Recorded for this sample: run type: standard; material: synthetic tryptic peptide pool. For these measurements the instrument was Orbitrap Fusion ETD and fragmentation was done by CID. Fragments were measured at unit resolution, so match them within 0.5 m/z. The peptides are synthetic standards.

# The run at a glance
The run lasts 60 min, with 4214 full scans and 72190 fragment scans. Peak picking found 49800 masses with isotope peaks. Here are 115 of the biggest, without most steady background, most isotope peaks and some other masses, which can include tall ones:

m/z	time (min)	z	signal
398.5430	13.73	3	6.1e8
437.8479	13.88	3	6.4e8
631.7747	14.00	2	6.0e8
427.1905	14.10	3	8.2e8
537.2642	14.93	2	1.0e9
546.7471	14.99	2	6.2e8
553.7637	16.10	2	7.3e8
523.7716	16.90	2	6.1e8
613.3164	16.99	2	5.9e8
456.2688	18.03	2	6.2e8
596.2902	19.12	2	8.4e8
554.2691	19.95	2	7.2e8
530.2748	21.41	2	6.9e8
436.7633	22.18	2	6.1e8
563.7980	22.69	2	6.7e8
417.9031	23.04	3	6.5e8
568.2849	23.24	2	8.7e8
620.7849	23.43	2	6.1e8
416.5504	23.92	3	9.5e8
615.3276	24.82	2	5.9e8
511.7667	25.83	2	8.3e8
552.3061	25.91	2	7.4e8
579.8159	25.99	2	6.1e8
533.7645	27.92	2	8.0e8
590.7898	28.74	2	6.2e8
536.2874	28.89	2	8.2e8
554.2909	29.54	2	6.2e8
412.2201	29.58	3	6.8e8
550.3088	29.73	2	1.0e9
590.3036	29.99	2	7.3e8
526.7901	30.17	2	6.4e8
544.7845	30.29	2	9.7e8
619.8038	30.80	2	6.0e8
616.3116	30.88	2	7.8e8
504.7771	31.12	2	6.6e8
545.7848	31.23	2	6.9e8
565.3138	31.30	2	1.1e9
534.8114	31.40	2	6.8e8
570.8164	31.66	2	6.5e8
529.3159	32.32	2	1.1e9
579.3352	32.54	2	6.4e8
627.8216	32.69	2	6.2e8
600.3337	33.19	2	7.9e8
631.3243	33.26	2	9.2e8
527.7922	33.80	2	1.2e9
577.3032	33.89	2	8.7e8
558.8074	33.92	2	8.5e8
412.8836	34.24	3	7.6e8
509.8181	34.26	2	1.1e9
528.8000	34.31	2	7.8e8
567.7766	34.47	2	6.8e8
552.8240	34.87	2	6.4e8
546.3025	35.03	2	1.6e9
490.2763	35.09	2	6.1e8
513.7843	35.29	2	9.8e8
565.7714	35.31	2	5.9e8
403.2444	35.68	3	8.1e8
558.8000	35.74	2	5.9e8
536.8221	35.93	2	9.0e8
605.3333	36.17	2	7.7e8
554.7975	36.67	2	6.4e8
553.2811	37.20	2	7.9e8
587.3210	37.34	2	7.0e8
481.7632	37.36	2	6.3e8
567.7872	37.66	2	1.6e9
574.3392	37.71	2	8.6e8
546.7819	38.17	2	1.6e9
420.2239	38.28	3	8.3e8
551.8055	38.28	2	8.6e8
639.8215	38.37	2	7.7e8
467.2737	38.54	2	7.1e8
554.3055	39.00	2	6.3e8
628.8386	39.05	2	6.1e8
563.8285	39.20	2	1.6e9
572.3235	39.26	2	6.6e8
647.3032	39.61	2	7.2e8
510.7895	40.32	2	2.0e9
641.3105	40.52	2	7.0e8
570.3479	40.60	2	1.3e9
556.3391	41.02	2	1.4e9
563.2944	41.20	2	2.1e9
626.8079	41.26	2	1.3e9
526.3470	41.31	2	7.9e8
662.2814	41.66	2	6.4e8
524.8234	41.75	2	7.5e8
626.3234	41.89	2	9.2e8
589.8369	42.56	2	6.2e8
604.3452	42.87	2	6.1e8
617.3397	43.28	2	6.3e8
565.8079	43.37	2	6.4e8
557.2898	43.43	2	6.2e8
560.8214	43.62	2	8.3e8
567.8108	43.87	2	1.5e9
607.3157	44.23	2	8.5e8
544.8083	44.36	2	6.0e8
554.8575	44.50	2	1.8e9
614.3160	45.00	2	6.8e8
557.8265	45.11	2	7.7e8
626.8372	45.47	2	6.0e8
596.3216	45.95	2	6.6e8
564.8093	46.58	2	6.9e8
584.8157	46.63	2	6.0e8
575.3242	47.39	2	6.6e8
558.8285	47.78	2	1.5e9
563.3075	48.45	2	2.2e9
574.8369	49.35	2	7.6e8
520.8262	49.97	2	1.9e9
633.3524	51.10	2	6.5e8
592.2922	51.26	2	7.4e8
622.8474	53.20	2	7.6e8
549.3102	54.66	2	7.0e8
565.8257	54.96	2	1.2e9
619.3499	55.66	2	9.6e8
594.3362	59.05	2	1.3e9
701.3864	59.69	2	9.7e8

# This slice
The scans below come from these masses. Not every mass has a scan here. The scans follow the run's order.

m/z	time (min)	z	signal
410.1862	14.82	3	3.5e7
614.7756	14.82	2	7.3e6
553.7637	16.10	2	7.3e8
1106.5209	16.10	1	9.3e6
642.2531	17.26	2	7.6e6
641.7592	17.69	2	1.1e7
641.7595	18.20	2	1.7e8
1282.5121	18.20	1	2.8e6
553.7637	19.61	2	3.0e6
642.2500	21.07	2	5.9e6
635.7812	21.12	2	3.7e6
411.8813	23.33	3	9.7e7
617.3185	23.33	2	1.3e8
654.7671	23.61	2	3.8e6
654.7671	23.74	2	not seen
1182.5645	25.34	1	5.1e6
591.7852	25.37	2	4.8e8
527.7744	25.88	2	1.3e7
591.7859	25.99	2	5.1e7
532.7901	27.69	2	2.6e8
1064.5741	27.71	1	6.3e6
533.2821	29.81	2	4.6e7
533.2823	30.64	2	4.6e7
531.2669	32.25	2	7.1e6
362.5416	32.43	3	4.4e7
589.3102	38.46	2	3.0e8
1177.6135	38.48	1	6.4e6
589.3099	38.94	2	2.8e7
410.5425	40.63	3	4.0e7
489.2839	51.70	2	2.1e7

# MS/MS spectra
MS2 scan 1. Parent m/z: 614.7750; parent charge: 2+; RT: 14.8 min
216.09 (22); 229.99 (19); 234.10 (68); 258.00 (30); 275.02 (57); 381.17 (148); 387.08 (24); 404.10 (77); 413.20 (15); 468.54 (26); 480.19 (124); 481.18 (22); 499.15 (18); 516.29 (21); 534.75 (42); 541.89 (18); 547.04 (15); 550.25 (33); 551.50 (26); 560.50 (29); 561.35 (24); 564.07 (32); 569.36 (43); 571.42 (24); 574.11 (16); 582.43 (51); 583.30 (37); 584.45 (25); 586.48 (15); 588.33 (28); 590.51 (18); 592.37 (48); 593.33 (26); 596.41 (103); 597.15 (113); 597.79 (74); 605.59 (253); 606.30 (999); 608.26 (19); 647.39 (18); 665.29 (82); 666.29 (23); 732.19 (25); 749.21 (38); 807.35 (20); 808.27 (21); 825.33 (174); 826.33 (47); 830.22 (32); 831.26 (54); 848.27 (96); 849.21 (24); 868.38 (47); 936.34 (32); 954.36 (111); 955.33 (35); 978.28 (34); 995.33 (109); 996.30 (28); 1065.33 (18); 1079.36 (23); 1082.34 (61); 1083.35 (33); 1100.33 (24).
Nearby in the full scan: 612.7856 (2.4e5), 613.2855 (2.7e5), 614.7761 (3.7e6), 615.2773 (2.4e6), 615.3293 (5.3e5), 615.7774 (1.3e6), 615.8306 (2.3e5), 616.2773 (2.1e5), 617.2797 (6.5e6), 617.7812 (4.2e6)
Peaks accounted for: 234.10 y2 | 381.17 y3 | 480.19 y4 | 665.29 y6 | 825.33 y7 | 954.36 y8 | 534.75 y9^2 | 275.02 b2 | 404.10 b3 | 564.07 b4 | 749.21 b6 | 848.27 b7 | 995.33 b8 | 1082.34 b9 | 216.09 y2-H2O | 807.35 y7-H2O | 808.27 y7-NH3 | 936.34 y8-H2O | 258.00 b2-NH3 | 387.08 b3-NH3 | 547.04 b4-NH3 | 732.19 b6-NH3 | 830.22 b7-H2O | 831.26 b7-NH3 | 978.28 b8-NH3 | 1065.33 b9-NH3 | 605.59 precursor-H2O^2 | 481.18 y4 M+1 | 666.29 y6 M+1 | 826.33 y7 M+1 | 849.21 b7 M+1 | 955.33 y8 M+1 | 996.30 b8 M+1 | 1083.35 b9 M+1
Putative IDs: {"C(+57.02)NEC(+57.02)GKVFSK": "99%"}

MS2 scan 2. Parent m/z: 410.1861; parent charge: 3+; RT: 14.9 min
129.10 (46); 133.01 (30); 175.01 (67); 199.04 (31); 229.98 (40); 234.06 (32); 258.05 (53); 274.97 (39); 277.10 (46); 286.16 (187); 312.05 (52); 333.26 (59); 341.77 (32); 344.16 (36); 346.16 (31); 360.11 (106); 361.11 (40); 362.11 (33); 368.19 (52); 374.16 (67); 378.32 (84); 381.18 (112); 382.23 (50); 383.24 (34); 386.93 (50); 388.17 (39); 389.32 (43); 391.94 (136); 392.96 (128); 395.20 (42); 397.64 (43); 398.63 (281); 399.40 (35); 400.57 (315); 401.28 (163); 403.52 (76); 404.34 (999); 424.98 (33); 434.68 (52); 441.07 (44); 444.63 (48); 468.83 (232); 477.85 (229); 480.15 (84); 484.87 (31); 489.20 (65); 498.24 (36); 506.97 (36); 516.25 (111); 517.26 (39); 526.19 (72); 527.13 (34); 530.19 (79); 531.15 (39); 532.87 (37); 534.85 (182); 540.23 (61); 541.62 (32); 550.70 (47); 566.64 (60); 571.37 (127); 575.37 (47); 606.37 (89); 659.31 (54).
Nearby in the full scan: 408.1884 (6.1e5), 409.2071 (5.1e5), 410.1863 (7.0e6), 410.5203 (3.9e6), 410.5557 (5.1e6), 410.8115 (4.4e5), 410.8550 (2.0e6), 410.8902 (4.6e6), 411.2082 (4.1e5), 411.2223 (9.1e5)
Same neutral mass as scan 1, in a different charge state and at about the same time. Shared peaks include that scan's b2, y2, y3, y4 and y9^2.
Peaks accounted for: 234.06 y2 | 381.18 y3 | 480.15 y4 | 477.85 y8^2 | 534.85 y9^2 | 274.97 b2 | 468.83 y8-H2O^2
Putative IDs: {"C(+57.02)NEC(+57.02)GKVFSK": "99%"}

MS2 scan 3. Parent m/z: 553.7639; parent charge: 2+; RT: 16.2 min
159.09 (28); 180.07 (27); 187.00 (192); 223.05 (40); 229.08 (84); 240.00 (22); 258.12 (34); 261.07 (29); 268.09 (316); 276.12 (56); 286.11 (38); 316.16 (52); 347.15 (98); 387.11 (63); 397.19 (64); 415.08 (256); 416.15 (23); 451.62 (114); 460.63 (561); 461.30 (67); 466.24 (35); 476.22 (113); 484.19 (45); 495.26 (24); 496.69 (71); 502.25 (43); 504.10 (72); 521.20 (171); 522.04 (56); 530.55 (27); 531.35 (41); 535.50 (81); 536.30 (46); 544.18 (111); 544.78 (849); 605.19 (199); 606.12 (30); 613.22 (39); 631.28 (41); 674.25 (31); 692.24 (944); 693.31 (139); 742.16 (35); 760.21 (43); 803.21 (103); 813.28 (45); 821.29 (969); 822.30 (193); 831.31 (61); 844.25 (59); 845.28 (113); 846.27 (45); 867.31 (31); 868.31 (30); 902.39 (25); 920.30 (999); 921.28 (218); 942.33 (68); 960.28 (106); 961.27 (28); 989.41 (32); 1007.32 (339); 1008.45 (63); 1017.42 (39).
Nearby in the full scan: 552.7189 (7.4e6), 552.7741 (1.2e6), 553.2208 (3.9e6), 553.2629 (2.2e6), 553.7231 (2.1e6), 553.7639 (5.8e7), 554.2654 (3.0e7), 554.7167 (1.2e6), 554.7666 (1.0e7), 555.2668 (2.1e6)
Peaks accounted for: 276.12 y2 | 347.15 y3 | 476.22 y4 | 605.19 y5 | 692.24 y6 | 821.29 y7 | 920.30 y8 | 460.63 y8^2 | 1007.32 y9 | 504.10 y9^2 | 187.00 b2 | 286.11 b3 | 415.08 b4 | 502.25 b5 | 631.28 b6 | 760.21 b7 | 831.31 b8 | 960.28 b9 | 674.25 y6-H2O | 803.21 y7-H2O | 902.39 y8-H2O | 451.62 y8-H2O^2 | 989.41 y9-H2O | 268.09 b3-H2O | 397.19 b4-H2O | 484.19 b5-H2O | 613.22 b6-H2O | 742.16 b7-H2O | 813.28 b8-H2O | 942.33 b9-H2O | 159.09 a2 | 387.11 a4 | 544.78 precursor-H2O^2 | 416.15 b4 M+1 | 606.12 y5 M+1 | 693.31 y6 M+1 | 822.30 y7 M+1 | 921.28 y8 M+1 | 961.27 b9 M+1 | 1008.45 y9 M+1
Putative IDs: {"VSVESEEAEK": "99%"}

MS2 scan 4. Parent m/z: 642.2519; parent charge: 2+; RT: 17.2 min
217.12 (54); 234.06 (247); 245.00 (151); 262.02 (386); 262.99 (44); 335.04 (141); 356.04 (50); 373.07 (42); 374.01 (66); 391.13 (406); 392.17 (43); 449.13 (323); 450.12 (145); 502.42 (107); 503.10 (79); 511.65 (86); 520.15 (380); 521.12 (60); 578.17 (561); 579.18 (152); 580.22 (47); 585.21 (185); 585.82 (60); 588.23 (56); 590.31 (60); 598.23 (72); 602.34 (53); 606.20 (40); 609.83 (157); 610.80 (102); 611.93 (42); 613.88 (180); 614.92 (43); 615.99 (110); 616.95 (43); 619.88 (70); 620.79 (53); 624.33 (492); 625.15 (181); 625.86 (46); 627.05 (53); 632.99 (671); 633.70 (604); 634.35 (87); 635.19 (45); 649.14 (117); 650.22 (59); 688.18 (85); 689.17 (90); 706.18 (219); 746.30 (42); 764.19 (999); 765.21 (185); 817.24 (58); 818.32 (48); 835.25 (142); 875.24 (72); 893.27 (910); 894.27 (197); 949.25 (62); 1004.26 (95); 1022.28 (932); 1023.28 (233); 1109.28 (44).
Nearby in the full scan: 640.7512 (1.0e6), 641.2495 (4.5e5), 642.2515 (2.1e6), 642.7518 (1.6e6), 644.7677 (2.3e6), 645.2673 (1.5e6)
Peaks accounted for: 335.04 y2 | 449.13 y3 | 578.17 y4 | 649.14 y5 | 764.19 y6 | 893.27 y7 | 1022.28 y8 | 511.65 y8^2 | 585.21 y9^2 | 262.02 b2 | 391.13 b3 | 520.15 b4 | 635.19 b5 | 706.18 b6 | 835.25 b7 | 949.25 b8 | 1109.28 b9 | 746.30 y6-H2O | 875.24 y7-H2O | 1004.26 y8-H2O | 245.00 b2-NH3 | 373.07 b3-H2O | 374.01 b3-NH3 | 503.10 b4-NH3 | 688.18 b6-H2O | 689.17 b6-NH3 | 817.24 b7-H2O | 234.06 a2 | 632.99 precursor-H2O^2 | 392.17 b3 M+1 | 521.12 b4 M+1 | 579.18 y4 M+1 | 650.22 y5 M+1 | 765.21 y6 M+1 | 894.27 y7 M+1 | 1023.28 y8 M+1
Putative IDs: {"NFEEN(+0.98)AENC(+57.02)R": "90%"}

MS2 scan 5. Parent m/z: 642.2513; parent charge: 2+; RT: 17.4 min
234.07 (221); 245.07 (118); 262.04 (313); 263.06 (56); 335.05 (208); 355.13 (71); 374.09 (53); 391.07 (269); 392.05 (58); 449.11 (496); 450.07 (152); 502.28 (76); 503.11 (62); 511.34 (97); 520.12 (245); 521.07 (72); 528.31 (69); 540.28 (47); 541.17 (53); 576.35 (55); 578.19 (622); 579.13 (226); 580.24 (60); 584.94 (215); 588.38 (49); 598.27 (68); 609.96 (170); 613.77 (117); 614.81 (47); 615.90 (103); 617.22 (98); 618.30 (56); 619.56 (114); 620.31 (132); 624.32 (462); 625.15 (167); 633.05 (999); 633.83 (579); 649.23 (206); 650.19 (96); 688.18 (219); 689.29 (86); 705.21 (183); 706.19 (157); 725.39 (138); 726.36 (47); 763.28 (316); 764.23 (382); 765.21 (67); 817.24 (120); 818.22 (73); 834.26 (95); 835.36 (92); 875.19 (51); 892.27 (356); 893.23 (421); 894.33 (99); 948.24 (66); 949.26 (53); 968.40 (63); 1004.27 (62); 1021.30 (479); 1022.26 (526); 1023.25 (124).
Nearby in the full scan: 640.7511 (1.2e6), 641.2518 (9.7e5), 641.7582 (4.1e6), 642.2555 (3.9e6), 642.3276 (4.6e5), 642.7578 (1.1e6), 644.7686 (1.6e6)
Same precursor as scan 4 and at about the same time. Shared peaks include scan 4's b8, y2, y3, y4, y5, y6, y7 and y8.
Peaks accounted for: 335.05 y2 | 449.11 y3 | 578.19 y4 | 649.23 y5 | 764.23 y6 | 893.23 y7 | 1022.26 y8 | 262.04 b2 | 391.07 b3 | 520.12 b4 | 949.26 b8 | 875.19 y7-H2O | 1004.27 y8-H2O | 245.07 b2-NH3 | 374.09 b3-NH3 | 617.22 b5-H2O | 688.18 b6-H2O | 817.24 b7-H2O | 234.07 a2 | 633.05 precursor-H2O^2 | 392.05 b3 M+1 | 450.07 y3 M+1 | 521.07 b4 M+1 | 579.13 y4 M+1 | 650.19 y5 M+1 | 689.29 b6-H2O M+1 | 765.21 y6 M+1 | 894.33 y7 M+1 | 1023.25 y8 M+1
Putative IDs: {"NFEEN(+0.98)AENC(+57.02)R": "85%", "N(+0.98)FEENAENC(+57.02)R": "5%"}

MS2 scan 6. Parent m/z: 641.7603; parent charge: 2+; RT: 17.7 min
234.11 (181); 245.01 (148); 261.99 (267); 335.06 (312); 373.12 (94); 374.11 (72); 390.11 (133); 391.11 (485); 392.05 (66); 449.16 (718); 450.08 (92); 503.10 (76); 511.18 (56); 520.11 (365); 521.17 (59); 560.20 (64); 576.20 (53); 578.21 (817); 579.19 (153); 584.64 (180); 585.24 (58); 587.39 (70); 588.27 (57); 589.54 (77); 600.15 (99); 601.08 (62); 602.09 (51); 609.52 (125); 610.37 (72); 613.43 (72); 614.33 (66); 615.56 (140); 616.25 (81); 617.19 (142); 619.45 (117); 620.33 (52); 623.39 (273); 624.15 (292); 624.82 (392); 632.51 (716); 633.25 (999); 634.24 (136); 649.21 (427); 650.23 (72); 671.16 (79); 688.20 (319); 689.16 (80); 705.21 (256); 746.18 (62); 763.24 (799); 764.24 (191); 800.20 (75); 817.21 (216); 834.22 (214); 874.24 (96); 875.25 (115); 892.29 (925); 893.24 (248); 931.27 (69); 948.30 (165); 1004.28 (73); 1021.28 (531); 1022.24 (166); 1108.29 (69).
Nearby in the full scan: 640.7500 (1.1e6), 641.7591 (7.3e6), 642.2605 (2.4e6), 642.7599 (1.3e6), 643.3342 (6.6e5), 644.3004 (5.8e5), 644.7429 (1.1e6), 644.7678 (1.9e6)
Compared with scan 5, this peptide measures about 0.98 Da lighter. Recurring here: scan 5's b2, b3, b4, y2, y3, y4 and y5.
Peaks accounted for: 335.06 y2 | 449.16 y3 | 578.21 y4 | 649.21 y5 | 763.24 y6 | 892.29 y7 | 1021.28 y8 | 511.18 y8^2 | 584.64 y9^2 | 261.99 b2 | 391.11 b3 | 520.11 b4 | 705.21 b6 | 834.22 b7 | 948.30 b8 | 1108.29 b9 | 560.20 y4-H2O | 746.18 y6-NH3 | 874.24 y7-H2O | 875.25 y7-NH3 | 1004.28 y8-NH3 | 245.01 b2-NH3 | 373.12 b3-H2O | 503.10 b4-NH3 | 616.25 b5-H2O | 617.19 b5-NH3 | 688.20 b6-NH3 | 817.21 b7-NH3 | 931.27 b8-NH3 | 234.11 a2 | 632.51 precursor-H2O^2 | 392.05 b3 M+1 | 450.08 y3 M+1 | 521.17 b4 M+1 | 579.19 y4 M+1 | 650.23 y5 M+1 | 689.16 b6-NH3 M+1 | 764.24 y6 M+1 | 893.24 y7 M+1 | 1022.24 y8 M+1
Putative IDs: {"NFEENAENC(+57.02)R": "99%"}

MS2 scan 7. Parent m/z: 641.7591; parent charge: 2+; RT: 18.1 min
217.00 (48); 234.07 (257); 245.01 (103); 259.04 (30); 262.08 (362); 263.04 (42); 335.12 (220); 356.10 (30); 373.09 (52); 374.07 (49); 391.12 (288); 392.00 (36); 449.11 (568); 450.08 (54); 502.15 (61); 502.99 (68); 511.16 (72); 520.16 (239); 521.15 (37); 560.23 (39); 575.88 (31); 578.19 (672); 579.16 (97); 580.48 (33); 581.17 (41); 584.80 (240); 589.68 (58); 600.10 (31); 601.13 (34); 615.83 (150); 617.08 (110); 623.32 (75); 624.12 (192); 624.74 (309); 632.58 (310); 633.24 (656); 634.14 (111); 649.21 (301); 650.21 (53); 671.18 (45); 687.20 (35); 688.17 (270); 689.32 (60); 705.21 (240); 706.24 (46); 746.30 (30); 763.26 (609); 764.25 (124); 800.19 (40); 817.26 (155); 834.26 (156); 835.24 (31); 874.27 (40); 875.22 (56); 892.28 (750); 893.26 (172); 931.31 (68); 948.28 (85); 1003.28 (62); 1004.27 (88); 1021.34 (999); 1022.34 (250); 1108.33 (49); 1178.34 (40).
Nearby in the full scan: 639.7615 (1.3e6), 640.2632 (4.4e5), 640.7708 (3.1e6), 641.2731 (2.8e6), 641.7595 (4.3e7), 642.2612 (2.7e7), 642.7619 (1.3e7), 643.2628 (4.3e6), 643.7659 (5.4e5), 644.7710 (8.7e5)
The same precursor as scan 6 and at about the same time. Recurring here: that scan's y3, y4, y5, y6, y7, y8, y8^2 and y9^2.
Peaks accounted for: 335.12 y2 | 449.11 y3 | 578.19 y4 | 649.21 y5 | 763.26 y6 | 892.28 y7 | 1021.34 y8 | 511.16 y8^2 | 584.80 y9^2 | 262.08 b2 | 391.12 b3 | 520.16 b4 | 705.21 b6 | 834.26 b7 | 948.28 b8 | 1108.33 b9 | 560.23 y4-H2O | 746.30 y6-NH3 | 874.27 y7-H2O | 875.22 y7-NH3 | 1003.28 y8-H2O | 1004.27 y8-NH3 | 245.01 b2-NH3 | 373.09 b3-H2O | 502.15 b4-H2O | 617.08 b5-NH3 | 687.20 b6-H2O | 688.17 b6-NH3 | 817.26 b7-NH3 | 931.31 b8-NH3 | 234.07 a2 | 632.58 precursor-H2O^2 | 392.00 b3 M+1 | 450.08 y3 M+1 | 521.15 b4 M+1 | 579.16 y4 M+1 | 650.21 y5 M+1 | 689.32 b6-NH3 M+1 | 706.24 b6 M+1 | 764.25 y6 M+1 | 835.24 b7 M+1 | 893.26 y7 M+1 | 1022.34 y8 M+1
Putative IDs: {"NFEENAENC(+57.02)R": "99%"}

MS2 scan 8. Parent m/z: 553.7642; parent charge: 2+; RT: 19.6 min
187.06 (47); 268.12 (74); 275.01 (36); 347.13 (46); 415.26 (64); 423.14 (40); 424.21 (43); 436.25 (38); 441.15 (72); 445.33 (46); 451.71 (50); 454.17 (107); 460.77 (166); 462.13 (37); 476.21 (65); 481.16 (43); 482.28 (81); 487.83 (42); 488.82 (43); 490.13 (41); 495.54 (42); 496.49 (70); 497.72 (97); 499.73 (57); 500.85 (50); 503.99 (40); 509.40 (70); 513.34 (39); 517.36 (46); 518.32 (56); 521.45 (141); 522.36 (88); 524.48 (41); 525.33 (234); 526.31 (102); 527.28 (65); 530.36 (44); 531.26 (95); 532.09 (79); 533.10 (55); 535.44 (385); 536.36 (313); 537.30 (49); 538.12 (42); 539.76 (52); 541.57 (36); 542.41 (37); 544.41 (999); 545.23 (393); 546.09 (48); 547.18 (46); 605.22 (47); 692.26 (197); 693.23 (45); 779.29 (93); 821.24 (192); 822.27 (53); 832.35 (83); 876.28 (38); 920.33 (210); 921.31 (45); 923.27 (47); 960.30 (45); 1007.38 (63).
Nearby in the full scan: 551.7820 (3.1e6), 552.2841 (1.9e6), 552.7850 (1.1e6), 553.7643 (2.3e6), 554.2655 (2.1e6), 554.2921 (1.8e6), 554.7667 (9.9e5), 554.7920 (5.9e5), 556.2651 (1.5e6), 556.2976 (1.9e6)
Same precursor as scan 3, but 3 min later. Recurring here: scan 3's y3, y4, y5, y6, y7, y8, y8^2 and y9.
Peaks accounted for: 347.13 y3 | 476.21 y4 | 605.22 y5 | 692.26 y6 | 821.24 y7 | 920.33 y8 | 460.77 y8^2 | 1007.38 y9 | 187.06 b2 | 415.26 b4 | 960.30 b9 | 268.12 b3-H2O | 544.41 precursor-H2O^2 | 693.23 y6 M+1 | 822.27 y7 M+1 | 921.31 y8 M+1
Putative IDs: {"VSVESEEAEK": "99%"}

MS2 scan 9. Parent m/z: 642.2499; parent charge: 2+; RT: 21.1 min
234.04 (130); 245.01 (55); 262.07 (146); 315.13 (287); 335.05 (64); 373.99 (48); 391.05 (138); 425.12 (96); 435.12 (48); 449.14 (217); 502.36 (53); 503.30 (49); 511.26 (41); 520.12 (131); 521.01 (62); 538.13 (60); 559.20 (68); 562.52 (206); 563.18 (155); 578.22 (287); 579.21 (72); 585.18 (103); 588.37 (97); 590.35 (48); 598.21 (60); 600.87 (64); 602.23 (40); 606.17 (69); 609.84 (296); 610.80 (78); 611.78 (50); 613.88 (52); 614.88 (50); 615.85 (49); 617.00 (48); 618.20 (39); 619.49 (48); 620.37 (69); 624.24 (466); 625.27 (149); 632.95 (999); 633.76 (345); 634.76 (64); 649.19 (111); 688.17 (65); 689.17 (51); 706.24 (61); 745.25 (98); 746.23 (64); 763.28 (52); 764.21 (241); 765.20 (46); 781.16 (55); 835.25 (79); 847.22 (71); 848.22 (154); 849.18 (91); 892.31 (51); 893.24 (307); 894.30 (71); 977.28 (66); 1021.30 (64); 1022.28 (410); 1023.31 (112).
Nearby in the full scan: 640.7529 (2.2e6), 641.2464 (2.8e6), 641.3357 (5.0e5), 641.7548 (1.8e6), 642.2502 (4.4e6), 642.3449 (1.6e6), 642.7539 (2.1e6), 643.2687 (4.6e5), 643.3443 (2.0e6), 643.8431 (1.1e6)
Same precursor as scan 5, but 4 min later. Recurring here: that scan's b4, y2, y3, y4, y5, y6, y7 and y8.
Peaks accounted for: 335.05 y2 | 449.14 y3 | 578.22 y4 | 649.19 y5 | 764.21 y6 | 893.24 y7 | 1022.28 y8 | 585.18 y9^2 | 262.07 b2 | 391.05 b3 | 520.12 b4 | 706.24 b6 | 835.25 b7 | 245.01 b2-NH3 | 373.99 b3-NH3 | 688.17 b6-H2O | 234.04 a2 | 632.95 precursor-H2O^2 | 579.21 y4 M+1 | 765.20 y6 M+1 | 894.30 y7 M+1 | 1023.31 y8 M+1
Putative IDs: {"NFEEN(+0.98)AENC(+57.02)R": "98%"}

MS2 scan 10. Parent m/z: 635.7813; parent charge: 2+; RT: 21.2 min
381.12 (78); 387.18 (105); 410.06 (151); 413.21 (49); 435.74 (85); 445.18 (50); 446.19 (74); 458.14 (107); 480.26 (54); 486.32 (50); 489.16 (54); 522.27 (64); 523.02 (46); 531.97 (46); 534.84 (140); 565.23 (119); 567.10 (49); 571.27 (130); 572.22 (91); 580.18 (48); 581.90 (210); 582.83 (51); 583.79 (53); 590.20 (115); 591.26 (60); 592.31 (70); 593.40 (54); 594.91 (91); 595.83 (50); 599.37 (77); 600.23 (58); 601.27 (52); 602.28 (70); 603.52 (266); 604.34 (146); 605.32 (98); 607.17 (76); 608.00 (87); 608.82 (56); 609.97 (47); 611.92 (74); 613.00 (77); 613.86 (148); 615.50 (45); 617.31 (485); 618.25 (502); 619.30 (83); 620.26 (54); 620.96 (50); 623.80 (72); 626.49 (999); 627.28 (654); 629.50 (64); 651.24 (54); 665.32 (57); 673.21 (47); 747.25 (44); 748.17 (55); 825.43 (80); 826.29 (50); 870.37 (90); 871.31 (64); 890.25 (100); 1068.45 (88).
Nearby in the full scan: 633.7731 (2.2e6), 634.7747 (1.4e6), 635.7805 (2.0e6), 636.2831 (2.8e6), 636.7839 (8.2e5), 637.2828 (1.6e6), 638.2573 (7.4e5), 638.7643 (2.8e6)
Relative to scan 2, the neutral mass is about 42.01 Da heavier. Shared peaks include scan 2's y3, y4 and y9^2.
Peaks accounted for: 381.12 y3 | 480.26 y4 | 665.32 y6 | 825.43 y7 | 1068.45 y9 | 534.84 y9^2 | 446.19 b3 | 890.25 b7 | 626.49 precursor-H2O^2 | 826.29 y7 M+1
Putative IDs: {"(+42.01)-C(+57.02)NEC(+57.02)GKVFSK": "90%"}

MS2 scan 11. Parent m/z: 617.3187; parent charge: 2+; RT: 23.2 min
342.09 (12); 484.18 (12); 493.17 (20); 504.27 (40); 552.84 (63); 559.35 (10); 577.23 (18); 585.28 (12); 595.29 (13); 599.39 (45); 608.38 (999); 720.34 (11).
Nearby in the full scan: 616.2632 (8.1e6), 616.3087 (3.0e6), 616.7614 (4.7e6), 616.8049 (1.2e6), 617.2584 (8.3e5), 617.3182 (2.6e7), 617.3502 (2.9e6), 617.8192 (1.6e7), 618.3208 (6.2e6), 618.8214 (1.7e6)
Peaks accounted for: 493.17 y4 | 504.27 y8^2 | 552.84 y9^2 | 608.38 precursor-H2O^2
Putative IDs: {"EPWTVKSC(+57.02)VK": "90%"}

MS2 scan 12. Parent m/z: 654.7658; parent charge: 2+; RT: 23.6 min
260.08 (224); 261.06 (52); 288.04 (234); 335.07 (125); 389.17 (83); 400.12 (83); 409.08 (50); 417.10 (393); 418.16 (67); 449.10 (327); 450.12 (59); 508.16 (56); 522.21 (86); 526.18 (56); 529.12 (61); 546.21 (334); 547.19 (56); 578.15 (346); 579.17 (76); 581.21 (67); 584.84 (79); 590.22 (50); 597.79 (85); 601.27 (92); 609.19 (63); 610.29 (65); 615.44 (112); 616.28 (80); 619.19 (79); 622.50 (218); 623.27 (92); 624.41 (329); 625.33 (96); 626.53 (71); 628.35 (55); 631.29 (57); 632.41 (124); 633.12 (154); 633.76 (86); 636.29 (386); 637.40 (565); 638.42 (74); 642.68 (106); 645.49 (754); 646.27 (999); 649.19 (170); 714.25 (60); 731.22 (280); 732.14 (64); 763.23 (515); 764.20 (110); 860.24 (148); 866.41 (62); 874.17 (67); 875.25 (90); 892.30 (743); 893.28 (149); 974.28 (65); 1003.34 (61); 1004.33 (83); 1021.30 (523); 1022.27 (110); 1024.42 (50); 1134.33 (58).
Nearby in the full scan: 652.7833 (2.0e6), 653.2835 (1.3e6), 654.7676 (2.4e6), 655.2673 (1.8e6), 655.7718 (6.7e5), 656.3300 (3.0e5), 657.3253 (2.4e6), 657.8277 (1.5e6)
Compared with scan 6, this peptide measures about 26.01 Da heavier. Recurring here: that scan's y2, y3, y4, y5, y6, y7, y8 and y9^2. Shifted by that mass: scan 6's b2 to 288.04, b3 to 417.10, b4 to 546.21, b6 to 731.22, b7 to 860.24.
Peaks accounted for: 335.07 y2 | 449.10 y3 | 578.15 y4 | 649.19 y5 | 763.23 y6 | 892.30 y7 | 1021.30 y8 | 584.84 y9^2 | 288.04 b2 | 417.10 b3 | 546.21 b4 | 731.22 b6 | 860.24 b7 | 974.28 b8 | 1134.33 b9 | 631.29 y5-H2O | 875.25 y7-NH3 | 1003.34 y8-H2O | 1004.33 y8-NH3 | 400.12 b3-NH3 | 529.12 b4-NH3 | 714.25 b6-NH3 | 260.08 a2 | 389.17 a3 | 645.49 precursor-H2O^2 | 418.16 b3 M+1 | 450.12 y3 M+1 | 547.19 b4 M+1 | 579.17 y4 M+1 | 732.14 b6 M+1 | 764.20 y6 M+1 | 893.28 y7 M+1 | 1022.27 y8 M+1
Putative IDs: {"(+26.02)-NFEENAENC(+57.02)R": "85%"}

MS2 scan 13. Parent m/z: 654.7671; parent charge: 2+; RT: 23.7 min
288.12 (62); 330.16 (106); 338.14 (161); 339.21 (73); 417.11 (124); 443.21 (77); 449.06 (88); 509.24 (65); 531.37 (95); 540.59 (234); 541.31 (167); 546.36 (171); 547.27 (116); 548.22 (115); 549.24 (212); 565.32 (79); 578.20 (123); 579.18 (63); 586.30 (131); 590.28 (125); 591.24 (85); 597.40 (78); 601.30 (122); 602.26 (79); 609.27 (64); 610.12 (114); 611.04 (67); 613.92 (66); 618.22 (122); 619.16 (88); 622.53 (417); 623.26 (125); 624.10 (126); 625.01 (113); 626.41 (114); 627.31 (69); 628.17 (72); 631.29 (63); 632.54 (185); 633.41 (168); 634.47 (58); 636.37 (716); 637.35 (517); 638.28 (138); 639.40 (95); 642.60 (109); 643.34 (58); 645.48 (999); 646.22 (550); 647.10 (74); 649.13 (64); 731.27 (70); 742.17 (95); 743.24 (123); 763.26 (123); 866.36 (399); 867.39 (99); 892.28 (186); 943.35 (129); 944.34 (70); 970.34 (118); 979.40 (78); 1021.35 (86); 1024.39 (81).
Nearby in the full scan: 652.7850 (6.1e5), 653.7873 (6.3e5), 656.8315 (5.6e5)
The same precursor as scan 12 and at about the same time. Recurring here: scan 12's b3, b6, y3, y4, y5, y6, y7 and y8.
Peaks accounted for: 449.06 y3 | 578.20 y4 | 649.13 y5 | 763.26 y6 | 892.28 y7 | 1021.35 y8 | 288.12 b2 | 417.11 b3 | 731.27 b6 | 631.29 y5-H2O | 645.48 precursor-H2O^2
Putative IDs: {"(+26.02)-NFEENAENC(+57.02)R": "85%"}

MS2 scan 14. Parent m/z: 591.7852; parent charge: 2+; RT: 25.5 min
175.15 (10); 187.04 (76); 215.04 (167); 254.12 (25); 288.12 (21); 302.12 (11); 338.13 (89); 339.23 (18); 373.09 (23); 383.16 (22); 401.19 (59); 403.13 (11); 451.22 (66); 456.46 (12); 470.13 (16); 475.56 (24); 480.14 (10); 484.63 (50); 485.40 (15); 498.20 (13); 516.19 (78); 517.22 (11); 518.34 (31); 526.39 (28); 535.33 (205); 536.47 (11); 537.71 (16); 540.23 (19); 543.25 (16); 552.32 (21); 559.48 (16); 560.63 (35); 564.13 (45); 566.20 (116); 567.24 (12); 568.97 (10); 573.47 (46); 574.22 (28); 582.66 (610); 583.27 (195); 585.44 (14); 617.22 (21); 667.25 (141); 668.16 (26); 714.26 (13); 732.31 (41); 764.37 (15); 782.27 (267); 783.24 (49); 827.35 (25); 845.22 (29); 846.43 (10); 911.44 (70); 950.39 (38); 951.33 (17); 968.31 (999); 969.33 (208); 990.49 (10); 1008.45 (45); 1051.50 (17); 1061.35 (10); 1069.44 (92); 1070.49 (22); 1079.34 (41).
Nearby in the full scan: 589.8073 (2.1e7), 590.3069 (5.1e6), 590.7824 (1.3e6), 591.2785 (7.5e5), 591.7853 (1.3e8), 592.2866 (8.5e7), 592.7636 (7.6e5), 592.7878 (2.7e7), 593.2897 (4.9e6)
Peaks accounted for: 338.13 y2 | 451.22 y3 | 566.20 y4 | 667.25 y5 | 782.27 y6 | 911.44 y7 | 968.31 y8 | 484.63 y8^2 | 1069.44 y9 | 535.33 y9^2 | 215.04 b2 | 401.19 b4 | 516.19 b5 | 617.22 b6 | 732.31 b7 | 845.22 b8 | 1008.45 b9 | 950.39 y8-H2O | 254.12 b3-H2O | 383.16 b4-H2O | 827.35 b8-H2O | 187.04 a2 | 373.09 a4 | 582.66 precursor-H2O^2 | 517.22 b5 M+1 | 567.24 y4 M+1 | 668.16 y5 M+1 | 783.24 y6 M+1 | 969.33 y8 M+1 | 1070.49 y9 M+1
Putative IDs: {"LTGEDTDLYR": "99%"}

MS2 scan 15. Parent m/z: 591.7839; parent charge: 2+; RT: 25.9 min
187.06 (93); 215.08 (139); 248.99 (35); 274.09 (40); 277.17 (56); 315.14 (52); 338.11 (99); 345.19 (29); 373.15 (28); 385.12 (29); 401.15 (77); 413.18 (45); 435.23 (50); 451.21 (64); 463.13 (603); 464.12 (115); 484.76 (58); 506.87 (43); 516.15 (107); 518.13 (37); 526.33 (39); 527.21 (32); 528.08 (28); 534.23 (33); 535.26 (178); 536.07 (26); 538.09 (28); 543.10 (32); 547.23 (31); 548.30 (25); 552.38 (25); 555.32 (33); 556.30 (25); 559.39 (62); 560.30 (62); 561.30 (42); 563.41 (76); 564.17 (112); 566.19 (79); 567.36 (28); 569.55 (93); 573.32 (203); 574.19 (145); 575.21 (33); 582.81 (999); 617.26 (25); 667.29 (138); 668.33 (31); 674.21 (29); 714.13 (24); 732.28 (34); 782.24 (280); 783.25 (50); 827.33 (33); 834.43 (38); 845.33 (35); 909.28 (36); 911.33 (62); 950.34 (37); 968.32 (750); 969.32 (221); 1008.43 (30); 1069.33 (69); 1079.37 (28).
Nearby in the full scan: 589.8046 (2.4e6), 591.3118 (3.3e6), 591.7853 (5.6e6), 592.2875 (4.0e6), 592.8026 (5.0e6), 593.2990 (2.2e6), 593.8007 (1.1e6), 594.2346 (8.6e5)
The same precursor as scan 14 and at about the same time. Recurring here: that scan's y3, y4, y5, y6, y7, y8, y9 and y9^2.
Peaks accounted for: 338.11 y2 | 451.21 y3 | 566.19 y4 | 667.29 y5 | 782.24 y6 | 911.33 y7 | 968.32 y8 | 1069.33 y9 | 535.26 y9^2 | 215.08 b2 | 401.15 b4 | 516.15 b5 | 617.26 b6 | 732.28 b7 | 845.33 b8 | 1008.43 b9 | 950.34 y8-H2O | 714.13 b7-H2O | 827.33 b8-H2O | 187.06 a2 | 373.15 a4 | 582.81 precursor-H2O^2 | 567.36 y4 M+1 | 668.33 y5 M+1 | 783.25 y6 M+1 | 969.32 y8 M+1
Putative IDs: {"LTGEDTDLYR": "99%"}

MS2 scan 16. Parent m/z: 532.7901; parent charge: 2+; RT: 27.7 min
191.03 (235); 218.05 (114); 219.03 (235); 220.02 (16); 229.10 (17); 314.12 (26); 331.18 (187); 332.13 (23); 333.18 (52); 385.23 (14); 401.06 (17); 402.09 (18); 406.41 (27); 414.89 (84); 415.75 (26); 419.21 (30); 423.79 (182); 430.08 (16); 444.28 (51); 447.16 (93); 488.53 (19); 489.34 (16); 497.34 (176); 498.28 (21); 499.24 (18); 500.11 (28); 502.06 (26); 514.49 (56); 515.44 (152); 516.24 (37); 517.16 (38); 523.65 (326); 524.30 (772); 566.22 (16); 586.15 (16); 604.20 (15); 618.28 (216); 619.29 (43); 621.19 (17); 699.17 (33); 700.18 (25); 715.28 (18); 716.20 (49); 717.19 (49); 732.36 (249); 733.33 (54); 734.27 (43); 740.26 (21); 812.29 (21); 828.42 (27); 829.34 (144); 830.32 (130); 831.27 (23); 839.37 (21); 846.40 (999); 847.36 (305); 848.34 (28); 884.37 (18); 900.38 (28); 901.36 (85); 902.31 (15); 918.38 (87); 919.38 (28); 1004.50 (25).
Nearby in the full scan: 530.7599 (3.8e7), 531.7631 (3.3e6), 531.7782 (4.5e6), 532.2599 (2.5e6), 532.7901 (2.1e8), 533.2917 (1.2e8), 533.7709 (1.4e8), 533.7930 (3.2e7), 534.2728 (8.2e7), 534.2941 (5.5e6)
Peaks accounted for: 218.05 y2 | 331.18 y3 | 444.28 y4 | 618.28 y6 | 732.36 y7 | 846.40 y8 | 423.79 y8^2 | 497.34 y9^2 | 219.03 b2 | 333.18 b3 | 447.16 b4 | 621.19 b6 | 734.27 b7 | 918.38 b9 | 314.12 y3-NH3 | 828.42 y8-H2O | 414.89 y8-H2O^2 | 430.08 b4-NH3 | 517.16 b5-NH3 | 716.20 b7-H2O | 717.19 b7-NH3 | 900.38 b9-H2O | 901.36 b9-NH3 | 191.03 a2 | 419.21 a4 | 829.34 b8-H2O or y8-NH3 | 523.65 precursor-H2O^2 | 619.29 y6 M+1 | 733.33 y7 M+1 | 902.31 b9-NH3 M+1 | 919.38 b9 M+1
Putative IDs: {"AFNNSSILAK": "99%"}

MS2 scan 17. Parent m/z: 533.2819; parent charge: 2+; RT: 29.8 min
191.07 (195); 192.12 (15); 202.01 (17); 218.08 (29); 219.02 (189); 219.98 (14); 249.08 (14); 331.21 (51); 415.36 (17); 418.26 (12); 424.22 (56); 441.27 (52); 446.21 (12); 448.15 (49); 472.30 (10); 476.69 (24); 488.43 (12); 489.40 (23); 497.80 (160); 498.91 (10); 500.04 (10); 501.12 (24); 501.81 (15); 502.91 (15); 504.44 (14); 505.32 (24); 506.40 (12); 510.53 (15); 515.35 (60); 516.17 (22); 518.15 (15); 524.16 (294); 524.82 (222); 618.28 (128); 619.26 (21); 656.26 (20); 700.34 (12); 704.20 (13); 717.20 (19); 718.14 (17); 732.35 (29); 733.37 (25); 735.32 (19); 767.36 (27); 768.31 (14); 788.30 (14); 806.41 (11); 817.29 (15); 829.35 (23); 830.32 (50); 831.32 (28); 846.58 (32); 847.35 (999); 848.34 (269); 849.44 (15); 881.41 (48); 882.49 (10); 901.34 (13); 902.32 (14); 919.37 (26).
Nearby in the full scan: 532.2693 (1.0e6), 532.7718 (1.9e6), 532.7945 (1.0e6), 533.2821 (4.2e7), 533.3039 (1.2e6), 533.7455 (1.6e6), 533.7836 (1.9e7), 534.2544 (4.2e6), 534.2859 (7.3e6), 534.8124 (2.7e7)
Compared with scan 16, the neutral mass is about 0.98 Da heavier. Shared peaks include scan 16's b2, y2, y3, y6, y8^2 and y9^2.
Peaks accounted for: 218.08 y2 | 331.21 y3 | 618.28 y6 | 847.35 y8 | 424.22 y8^2 | 497.80 y9^2 | 219.02 b2 | 448.15 b4 | 919.37 b9 | 829.35 y8-H2O | 191.07 a2 | 524.16 precursor-H2O^2 | 619.26 y6 M+1
Putative IDs: {"AFNN(+0.98)SSILAK": "55%", "AFN(+0.98)NSSILAK": "45%"}

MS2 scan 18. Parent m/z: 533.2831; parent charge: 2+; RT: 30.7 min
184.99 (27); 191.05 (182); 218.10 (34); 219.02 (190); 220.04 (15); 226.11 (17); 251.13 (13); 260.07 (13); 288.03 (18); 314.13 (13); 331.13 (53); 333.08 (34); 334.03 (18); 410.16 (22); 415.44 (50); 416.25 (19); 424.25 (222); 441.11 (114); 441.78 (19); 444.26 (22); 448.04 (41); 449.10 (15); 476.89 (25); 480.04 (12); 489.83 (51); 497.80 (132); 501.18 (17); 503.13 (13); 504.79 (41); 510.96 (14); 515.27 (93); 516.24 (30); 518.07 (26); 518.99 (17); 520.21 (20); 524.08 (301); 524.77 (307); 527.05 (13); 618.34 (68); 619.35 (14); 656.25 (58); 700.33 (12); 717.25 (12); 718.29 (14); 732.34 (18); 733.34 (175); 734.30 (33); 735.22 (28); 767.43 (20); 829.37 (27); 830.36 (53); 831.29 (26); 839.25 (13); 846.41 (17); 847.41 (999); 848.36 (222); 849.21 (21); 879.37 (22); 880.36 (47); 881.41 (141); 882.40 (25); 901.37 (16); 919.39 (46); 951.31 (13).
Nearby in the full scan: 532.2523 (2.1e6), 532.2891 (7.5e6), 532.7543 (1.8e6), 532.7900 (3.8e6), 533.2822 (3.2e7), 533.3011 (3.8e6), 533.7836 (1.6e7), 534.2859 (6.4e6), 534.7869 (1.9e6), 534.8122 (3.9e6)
Compared with scan 16, the neutral mass is about 0.99 Da heavier. Shared peaks include that scan's b2, b3, y2, y3, y4, y6, y8^2 and y9^2.
Peaks accounted for: 218.10 y2 | 331.13 y3 | 444.26 y4 | 618.34 y6 | 733.34 y7 | 847.41 y8 | 424.25 y8^2 | 497.80 y9^2 | 219.02 b2 | 333.08 b3 | 448.04 b4 | 848.36 b8 | 919.39 b9 | 829.37 y8-H2O | 518.07 b5-NH3 | 191.05 a2 | 524.08 precursor-H2O^2 | 449.10 b4 M+1 | 619.35 y6 M+1 | 734.30 y7 M+1 | 849.21 b8 M+1
Putative IDs: {"AFNN(+0.98)SSILAK": "70%", "AFN(+0.98)NSSILAK": "30%"}

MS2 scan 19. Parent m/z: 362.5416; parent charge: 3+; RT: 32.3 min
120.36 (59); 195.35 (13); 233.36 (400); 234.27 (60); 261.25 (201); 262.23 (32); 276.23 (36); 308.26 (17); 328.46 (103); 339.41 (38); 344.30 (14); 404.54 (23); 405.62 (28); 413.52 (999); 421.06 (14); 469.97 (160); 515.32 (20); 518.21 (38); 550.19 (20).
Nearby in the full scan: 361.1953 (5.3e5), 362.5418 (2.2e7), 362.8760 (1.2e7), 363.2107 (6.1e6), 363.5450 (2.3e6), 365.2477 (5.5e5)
Peaks accounted for: 276.23 y2 | 518.21 y4 | 328.46 y5^2 | 413.52 y7^2 | 469.97 y8^2 | 261.25 b2 | 233.36 a2
Putative IDs: {"FILGHLETR": "99%"}

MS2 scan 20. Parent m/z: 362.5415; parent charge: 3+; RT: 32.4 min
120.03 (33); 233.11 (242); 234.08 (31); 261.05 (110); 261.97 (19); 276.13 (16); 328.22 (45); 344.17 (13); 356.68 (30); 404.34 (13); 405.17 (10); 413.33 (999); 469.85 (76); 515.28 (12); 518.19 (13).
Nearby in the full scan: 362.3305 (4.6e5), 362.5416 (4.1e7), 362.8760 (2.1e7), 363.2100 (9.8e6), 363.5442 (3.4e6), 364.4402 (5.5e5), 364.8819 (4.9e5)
The same precursor as scan 19 and at about the same time. Shared peaks include that scan's b2, y4, y5^2, y7^2 and y8^2.
Peaks accounted for: 518.19 y4 | 328.22 y5^2 | 413.33 y7^2 | 469.85 y8^2 | 261.05 b2 | 233.11 a2
Putative IDs: {"FILGHLETR": "99%"}

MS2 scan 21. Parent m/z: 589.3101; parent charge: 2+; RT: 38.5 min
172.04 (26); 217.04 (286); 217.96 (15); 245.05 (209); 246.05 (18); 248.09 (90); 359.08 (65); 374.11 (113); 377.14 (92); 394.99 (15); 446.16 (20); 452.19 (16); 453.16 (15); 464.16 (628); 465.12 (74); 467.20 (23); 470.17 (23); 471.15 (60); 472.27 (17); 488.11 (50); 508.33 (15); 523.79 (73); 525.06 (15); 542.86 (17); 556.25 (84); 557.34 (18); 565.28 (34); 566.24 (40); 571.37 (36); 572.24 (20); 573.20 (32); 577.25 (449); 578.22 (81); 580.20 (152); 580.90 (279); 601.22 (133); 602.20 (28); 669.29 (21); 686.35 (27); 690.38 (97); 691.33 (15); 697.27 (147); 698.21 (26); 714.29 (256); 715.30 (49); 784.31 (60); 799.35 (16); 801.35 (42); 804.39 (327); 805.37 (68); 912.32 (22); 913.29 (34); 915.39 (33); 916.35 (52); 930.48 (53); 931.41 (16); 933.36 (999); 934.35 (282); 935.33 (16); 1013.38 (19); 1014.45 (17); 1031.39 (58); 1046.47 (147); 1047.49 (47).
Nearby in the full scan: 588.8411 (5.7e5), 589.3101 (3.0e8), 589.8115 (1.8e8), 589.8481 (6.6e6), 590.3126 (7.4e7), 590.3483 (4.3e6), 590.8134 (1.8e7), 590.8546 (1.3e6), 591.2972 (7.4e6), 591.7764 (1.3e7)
Peaks accounted for: 248.09 y2 | 377.14 y3 | 464.16 y4 | 577.25 y5 | 690.38 y6 | 804.39 y7 | 933.36 y8 | 467.20 y8^2 | 1046.47 y9 | 523.79 y9^2 | 245.05 b2 | 374.11 b3 | 488.11 b4 | 601.22 b5 | 714.29 b6 | 801.35 b7 | 930.48 b8 | 1031.39 b9 | 359.08 y3-H2O | 915.39 y8-H2O | 916.35 y8-NH3 | 470.17 b4-H2O | 471.15 b4-NH3 | 697.27 b6-NH3 | 784.31 b7-NH3 | 912.32 b8-H2O | 913.29 b8-NH3 | 1013.38 b9-H2O | 217.04 a2 | 573.20 a5 | 686.35 a6 | 580.20 precursor-H2O^2 | 465.12 y4 M+1 | 472.27 b4-NH3 M+1 | 578.22 y5 M+1 | 602.20 b5 M+1 | 691.33 y6 M+1 | 698.21 b6-NH3 M+1 | 715.30 b6 M+1 | 805.37 y7 M+1 | 931.41 b8 M+1 | 934.35 y8 M+1 | 1047.49 y9 M+1
Putative IDs: {"MLENLLSETK": "99%"}

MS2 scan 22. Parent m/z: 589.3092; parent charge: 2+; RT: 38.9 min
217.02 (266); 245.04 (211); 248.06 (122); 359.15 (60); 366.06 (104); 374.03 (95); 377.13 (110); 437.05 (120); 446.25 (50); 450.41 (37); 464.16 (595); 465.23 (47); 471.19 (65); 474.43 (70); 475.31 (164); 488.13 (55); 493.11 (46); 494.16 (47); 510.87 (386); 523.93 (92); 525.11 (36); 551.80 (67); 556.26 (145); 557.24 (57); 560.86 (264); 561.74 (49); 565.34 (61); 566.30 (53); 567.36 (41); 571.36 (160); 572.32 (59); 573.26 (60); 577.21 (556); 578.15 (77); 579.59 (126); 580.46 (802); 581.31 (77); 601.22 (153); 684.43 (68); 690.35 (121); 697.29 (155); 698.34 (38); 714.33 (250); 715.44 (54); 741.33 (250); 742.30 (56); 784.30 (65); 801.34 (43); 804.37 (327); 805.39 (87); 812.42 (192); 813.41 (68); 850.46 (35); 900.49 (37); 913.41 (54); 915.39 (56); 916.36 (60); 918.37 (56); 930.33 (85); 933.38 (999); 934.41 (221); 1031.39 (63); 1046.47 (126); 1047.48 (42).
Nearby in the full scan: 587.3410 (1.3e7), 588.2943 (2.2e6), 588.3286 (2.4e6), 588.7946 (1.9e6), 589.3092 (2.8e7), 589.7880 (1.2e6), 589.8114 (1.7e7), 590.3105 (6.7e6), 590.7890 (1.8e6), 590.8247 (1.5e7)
The same precursor as scan 21 and at about the same time. The peaks in common include that scan's y3, y4, y5, y6, y7, y8, y9 and y9^2.
Peaks accounted for: 248.06 y2 | 377.13 y3 | 464.16 y4 | 577.21 y5 | 690.35 y6 | 804.37 y7 | 933.38 y8 | 1046.47 y9 | 523.93 y9^2 | 245.04 b2 | 374.03 b3 | 488.13 b4 | 601.22 b5 | 714.33 b6 | 801.34 b7 | 930.33 b8 | 1031.39 b9 | 359.15 y3-H2O | 915.39 y8-H2O | 916.36 y8-NH3 | 471.19 b4-NH3 | 697.29 b6-NH3 | 784.30 b7-NH3 | 913.41 b8-NH3 | 217.02 a2 | 573.26 a5 | 580.46 precursor-H2O^2 | 465.23 y4 M+1 | 578.15 y5 M+1 | 698.34 b6-NH3 M+1 | 715.44 b6 M+1 | 805.39 y7 M+1 | 934.41 y8 M+1 | 1047.48 y9 M+1
Putative IDs: {"MLENLLSETK": "99%"}

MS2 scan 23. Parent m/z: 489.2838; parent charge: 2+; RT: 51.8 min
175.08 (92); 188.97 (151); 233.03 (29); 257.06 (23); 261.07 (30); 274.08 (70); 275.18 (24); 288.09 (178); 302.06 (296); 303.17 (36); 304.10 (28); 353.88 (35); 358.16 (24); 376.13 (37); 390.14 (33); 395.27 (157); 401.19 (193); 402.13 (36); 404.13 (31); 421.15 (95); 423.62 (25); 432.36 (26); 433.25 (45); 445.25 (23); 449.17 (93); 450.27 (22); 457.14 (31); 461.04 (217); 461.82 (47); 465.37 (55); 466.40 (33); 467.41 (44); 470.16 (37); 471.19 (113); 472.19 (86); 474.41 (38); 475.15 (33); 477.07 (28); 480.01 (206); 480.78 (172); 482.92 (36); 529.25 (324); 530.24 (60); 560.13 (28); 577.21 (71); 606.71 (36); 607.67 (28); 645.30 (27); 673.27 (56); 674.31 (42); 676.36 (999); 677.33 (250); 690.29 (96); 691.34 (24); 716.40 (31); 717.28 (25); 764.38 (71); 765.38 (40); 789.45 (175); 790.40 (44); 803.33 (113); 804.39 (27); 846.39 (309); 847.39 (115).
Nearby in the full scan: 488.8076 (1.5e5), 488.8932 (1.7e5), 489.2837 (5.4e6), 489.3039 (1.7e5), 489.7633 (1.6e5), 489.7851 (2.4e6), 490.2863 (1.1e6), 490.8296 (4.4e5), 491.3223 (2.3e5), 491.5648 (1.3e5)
Peaks accounted for: 175.08 y1 | 288.09 y2 | 401.19 y3 | 529.25 y4 | 676.36 y5 | 789.45 y6 | 395.27 y6^2 | 846.39 y7 | 188.97 b2 | 302.06 b3 | 449.17 b4 | 577.21 b5 | 690.29 b6 | 803.33 b7 | 560.13 b5-NH3 | 673.27 b6-NH3 | 274.08 a3 | 421.15 a4 | 480.01 precursor-H2O^2 | 402.13 y3 M+1 | 450.27 b4 M+1 | 530.24 y4 M+1 | 677.33 y5 M+1 | 691.34 b6 M+1 | 790.40 y6 M+1 | 804.39 b7 M+1 | 847.39 y7 M+1
Putative IDs: {"MGIFQLLR": "99%"}

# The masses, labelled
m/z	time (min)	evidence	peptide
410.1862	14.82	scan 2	C(+57.02)NEC(+57.02)GKVFSK
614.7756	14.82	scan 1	C(+57.02)NEC(+57.02)GKVFSK
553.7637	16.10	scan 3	VSVESEEAEK
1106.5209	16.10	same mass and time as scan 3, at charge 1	VSVESEEAEK
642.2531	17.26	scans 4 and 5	NFEEN(+0.98)AENC(+57.02)R
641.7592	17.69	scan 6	NFEENAENC(+57.02)R
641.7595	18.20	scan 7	NFEENAENC(+57.02)R
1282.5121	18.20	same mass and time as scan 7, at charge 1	NFEENAENC(+57.02)R
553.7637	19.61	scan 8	VSVESEEAEK
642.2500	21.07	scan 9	NFEEN(+0.98)AENC(+57.02)R
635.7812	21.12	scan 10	(+42.01)-C(+57.02)NEC(+57.02)GKVFSK
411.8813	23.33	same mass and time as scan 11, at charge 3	EPWTVKSC(+57.02)VK
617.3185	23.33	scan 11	EPWTVKSC(+57.02)VK
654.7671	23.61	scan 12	(+26.02)-NFEENAENC(+57.02)R
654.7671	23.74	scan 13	(+26.02)-NFEENAENC(+57.02)R
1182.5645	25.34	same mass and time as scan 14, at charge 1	LTGEDTDLYR
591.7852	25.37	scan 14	LTGEDTDLYR
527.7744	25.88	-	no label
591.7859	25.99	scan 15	LTGEDTDLYR
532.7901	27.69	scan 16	AFNNSSILAK
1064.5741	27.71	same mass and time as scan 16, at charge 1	AFNNSSILAK
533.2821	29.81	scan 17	AFNN(+0.98)SSILAK (site uncertain)
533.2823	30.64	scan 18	AFNN(+0.98)SSILAK (site uncertain)
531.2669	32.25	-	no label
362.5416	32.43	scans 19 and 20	FILGHLETR
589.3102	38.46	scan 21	MLENLLSETK
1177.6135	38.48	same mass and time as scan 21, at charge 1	MLENLLSETK
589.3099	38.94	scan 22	MLENLLSETK
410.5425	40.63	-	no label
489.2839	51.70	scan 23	MGIFQLLR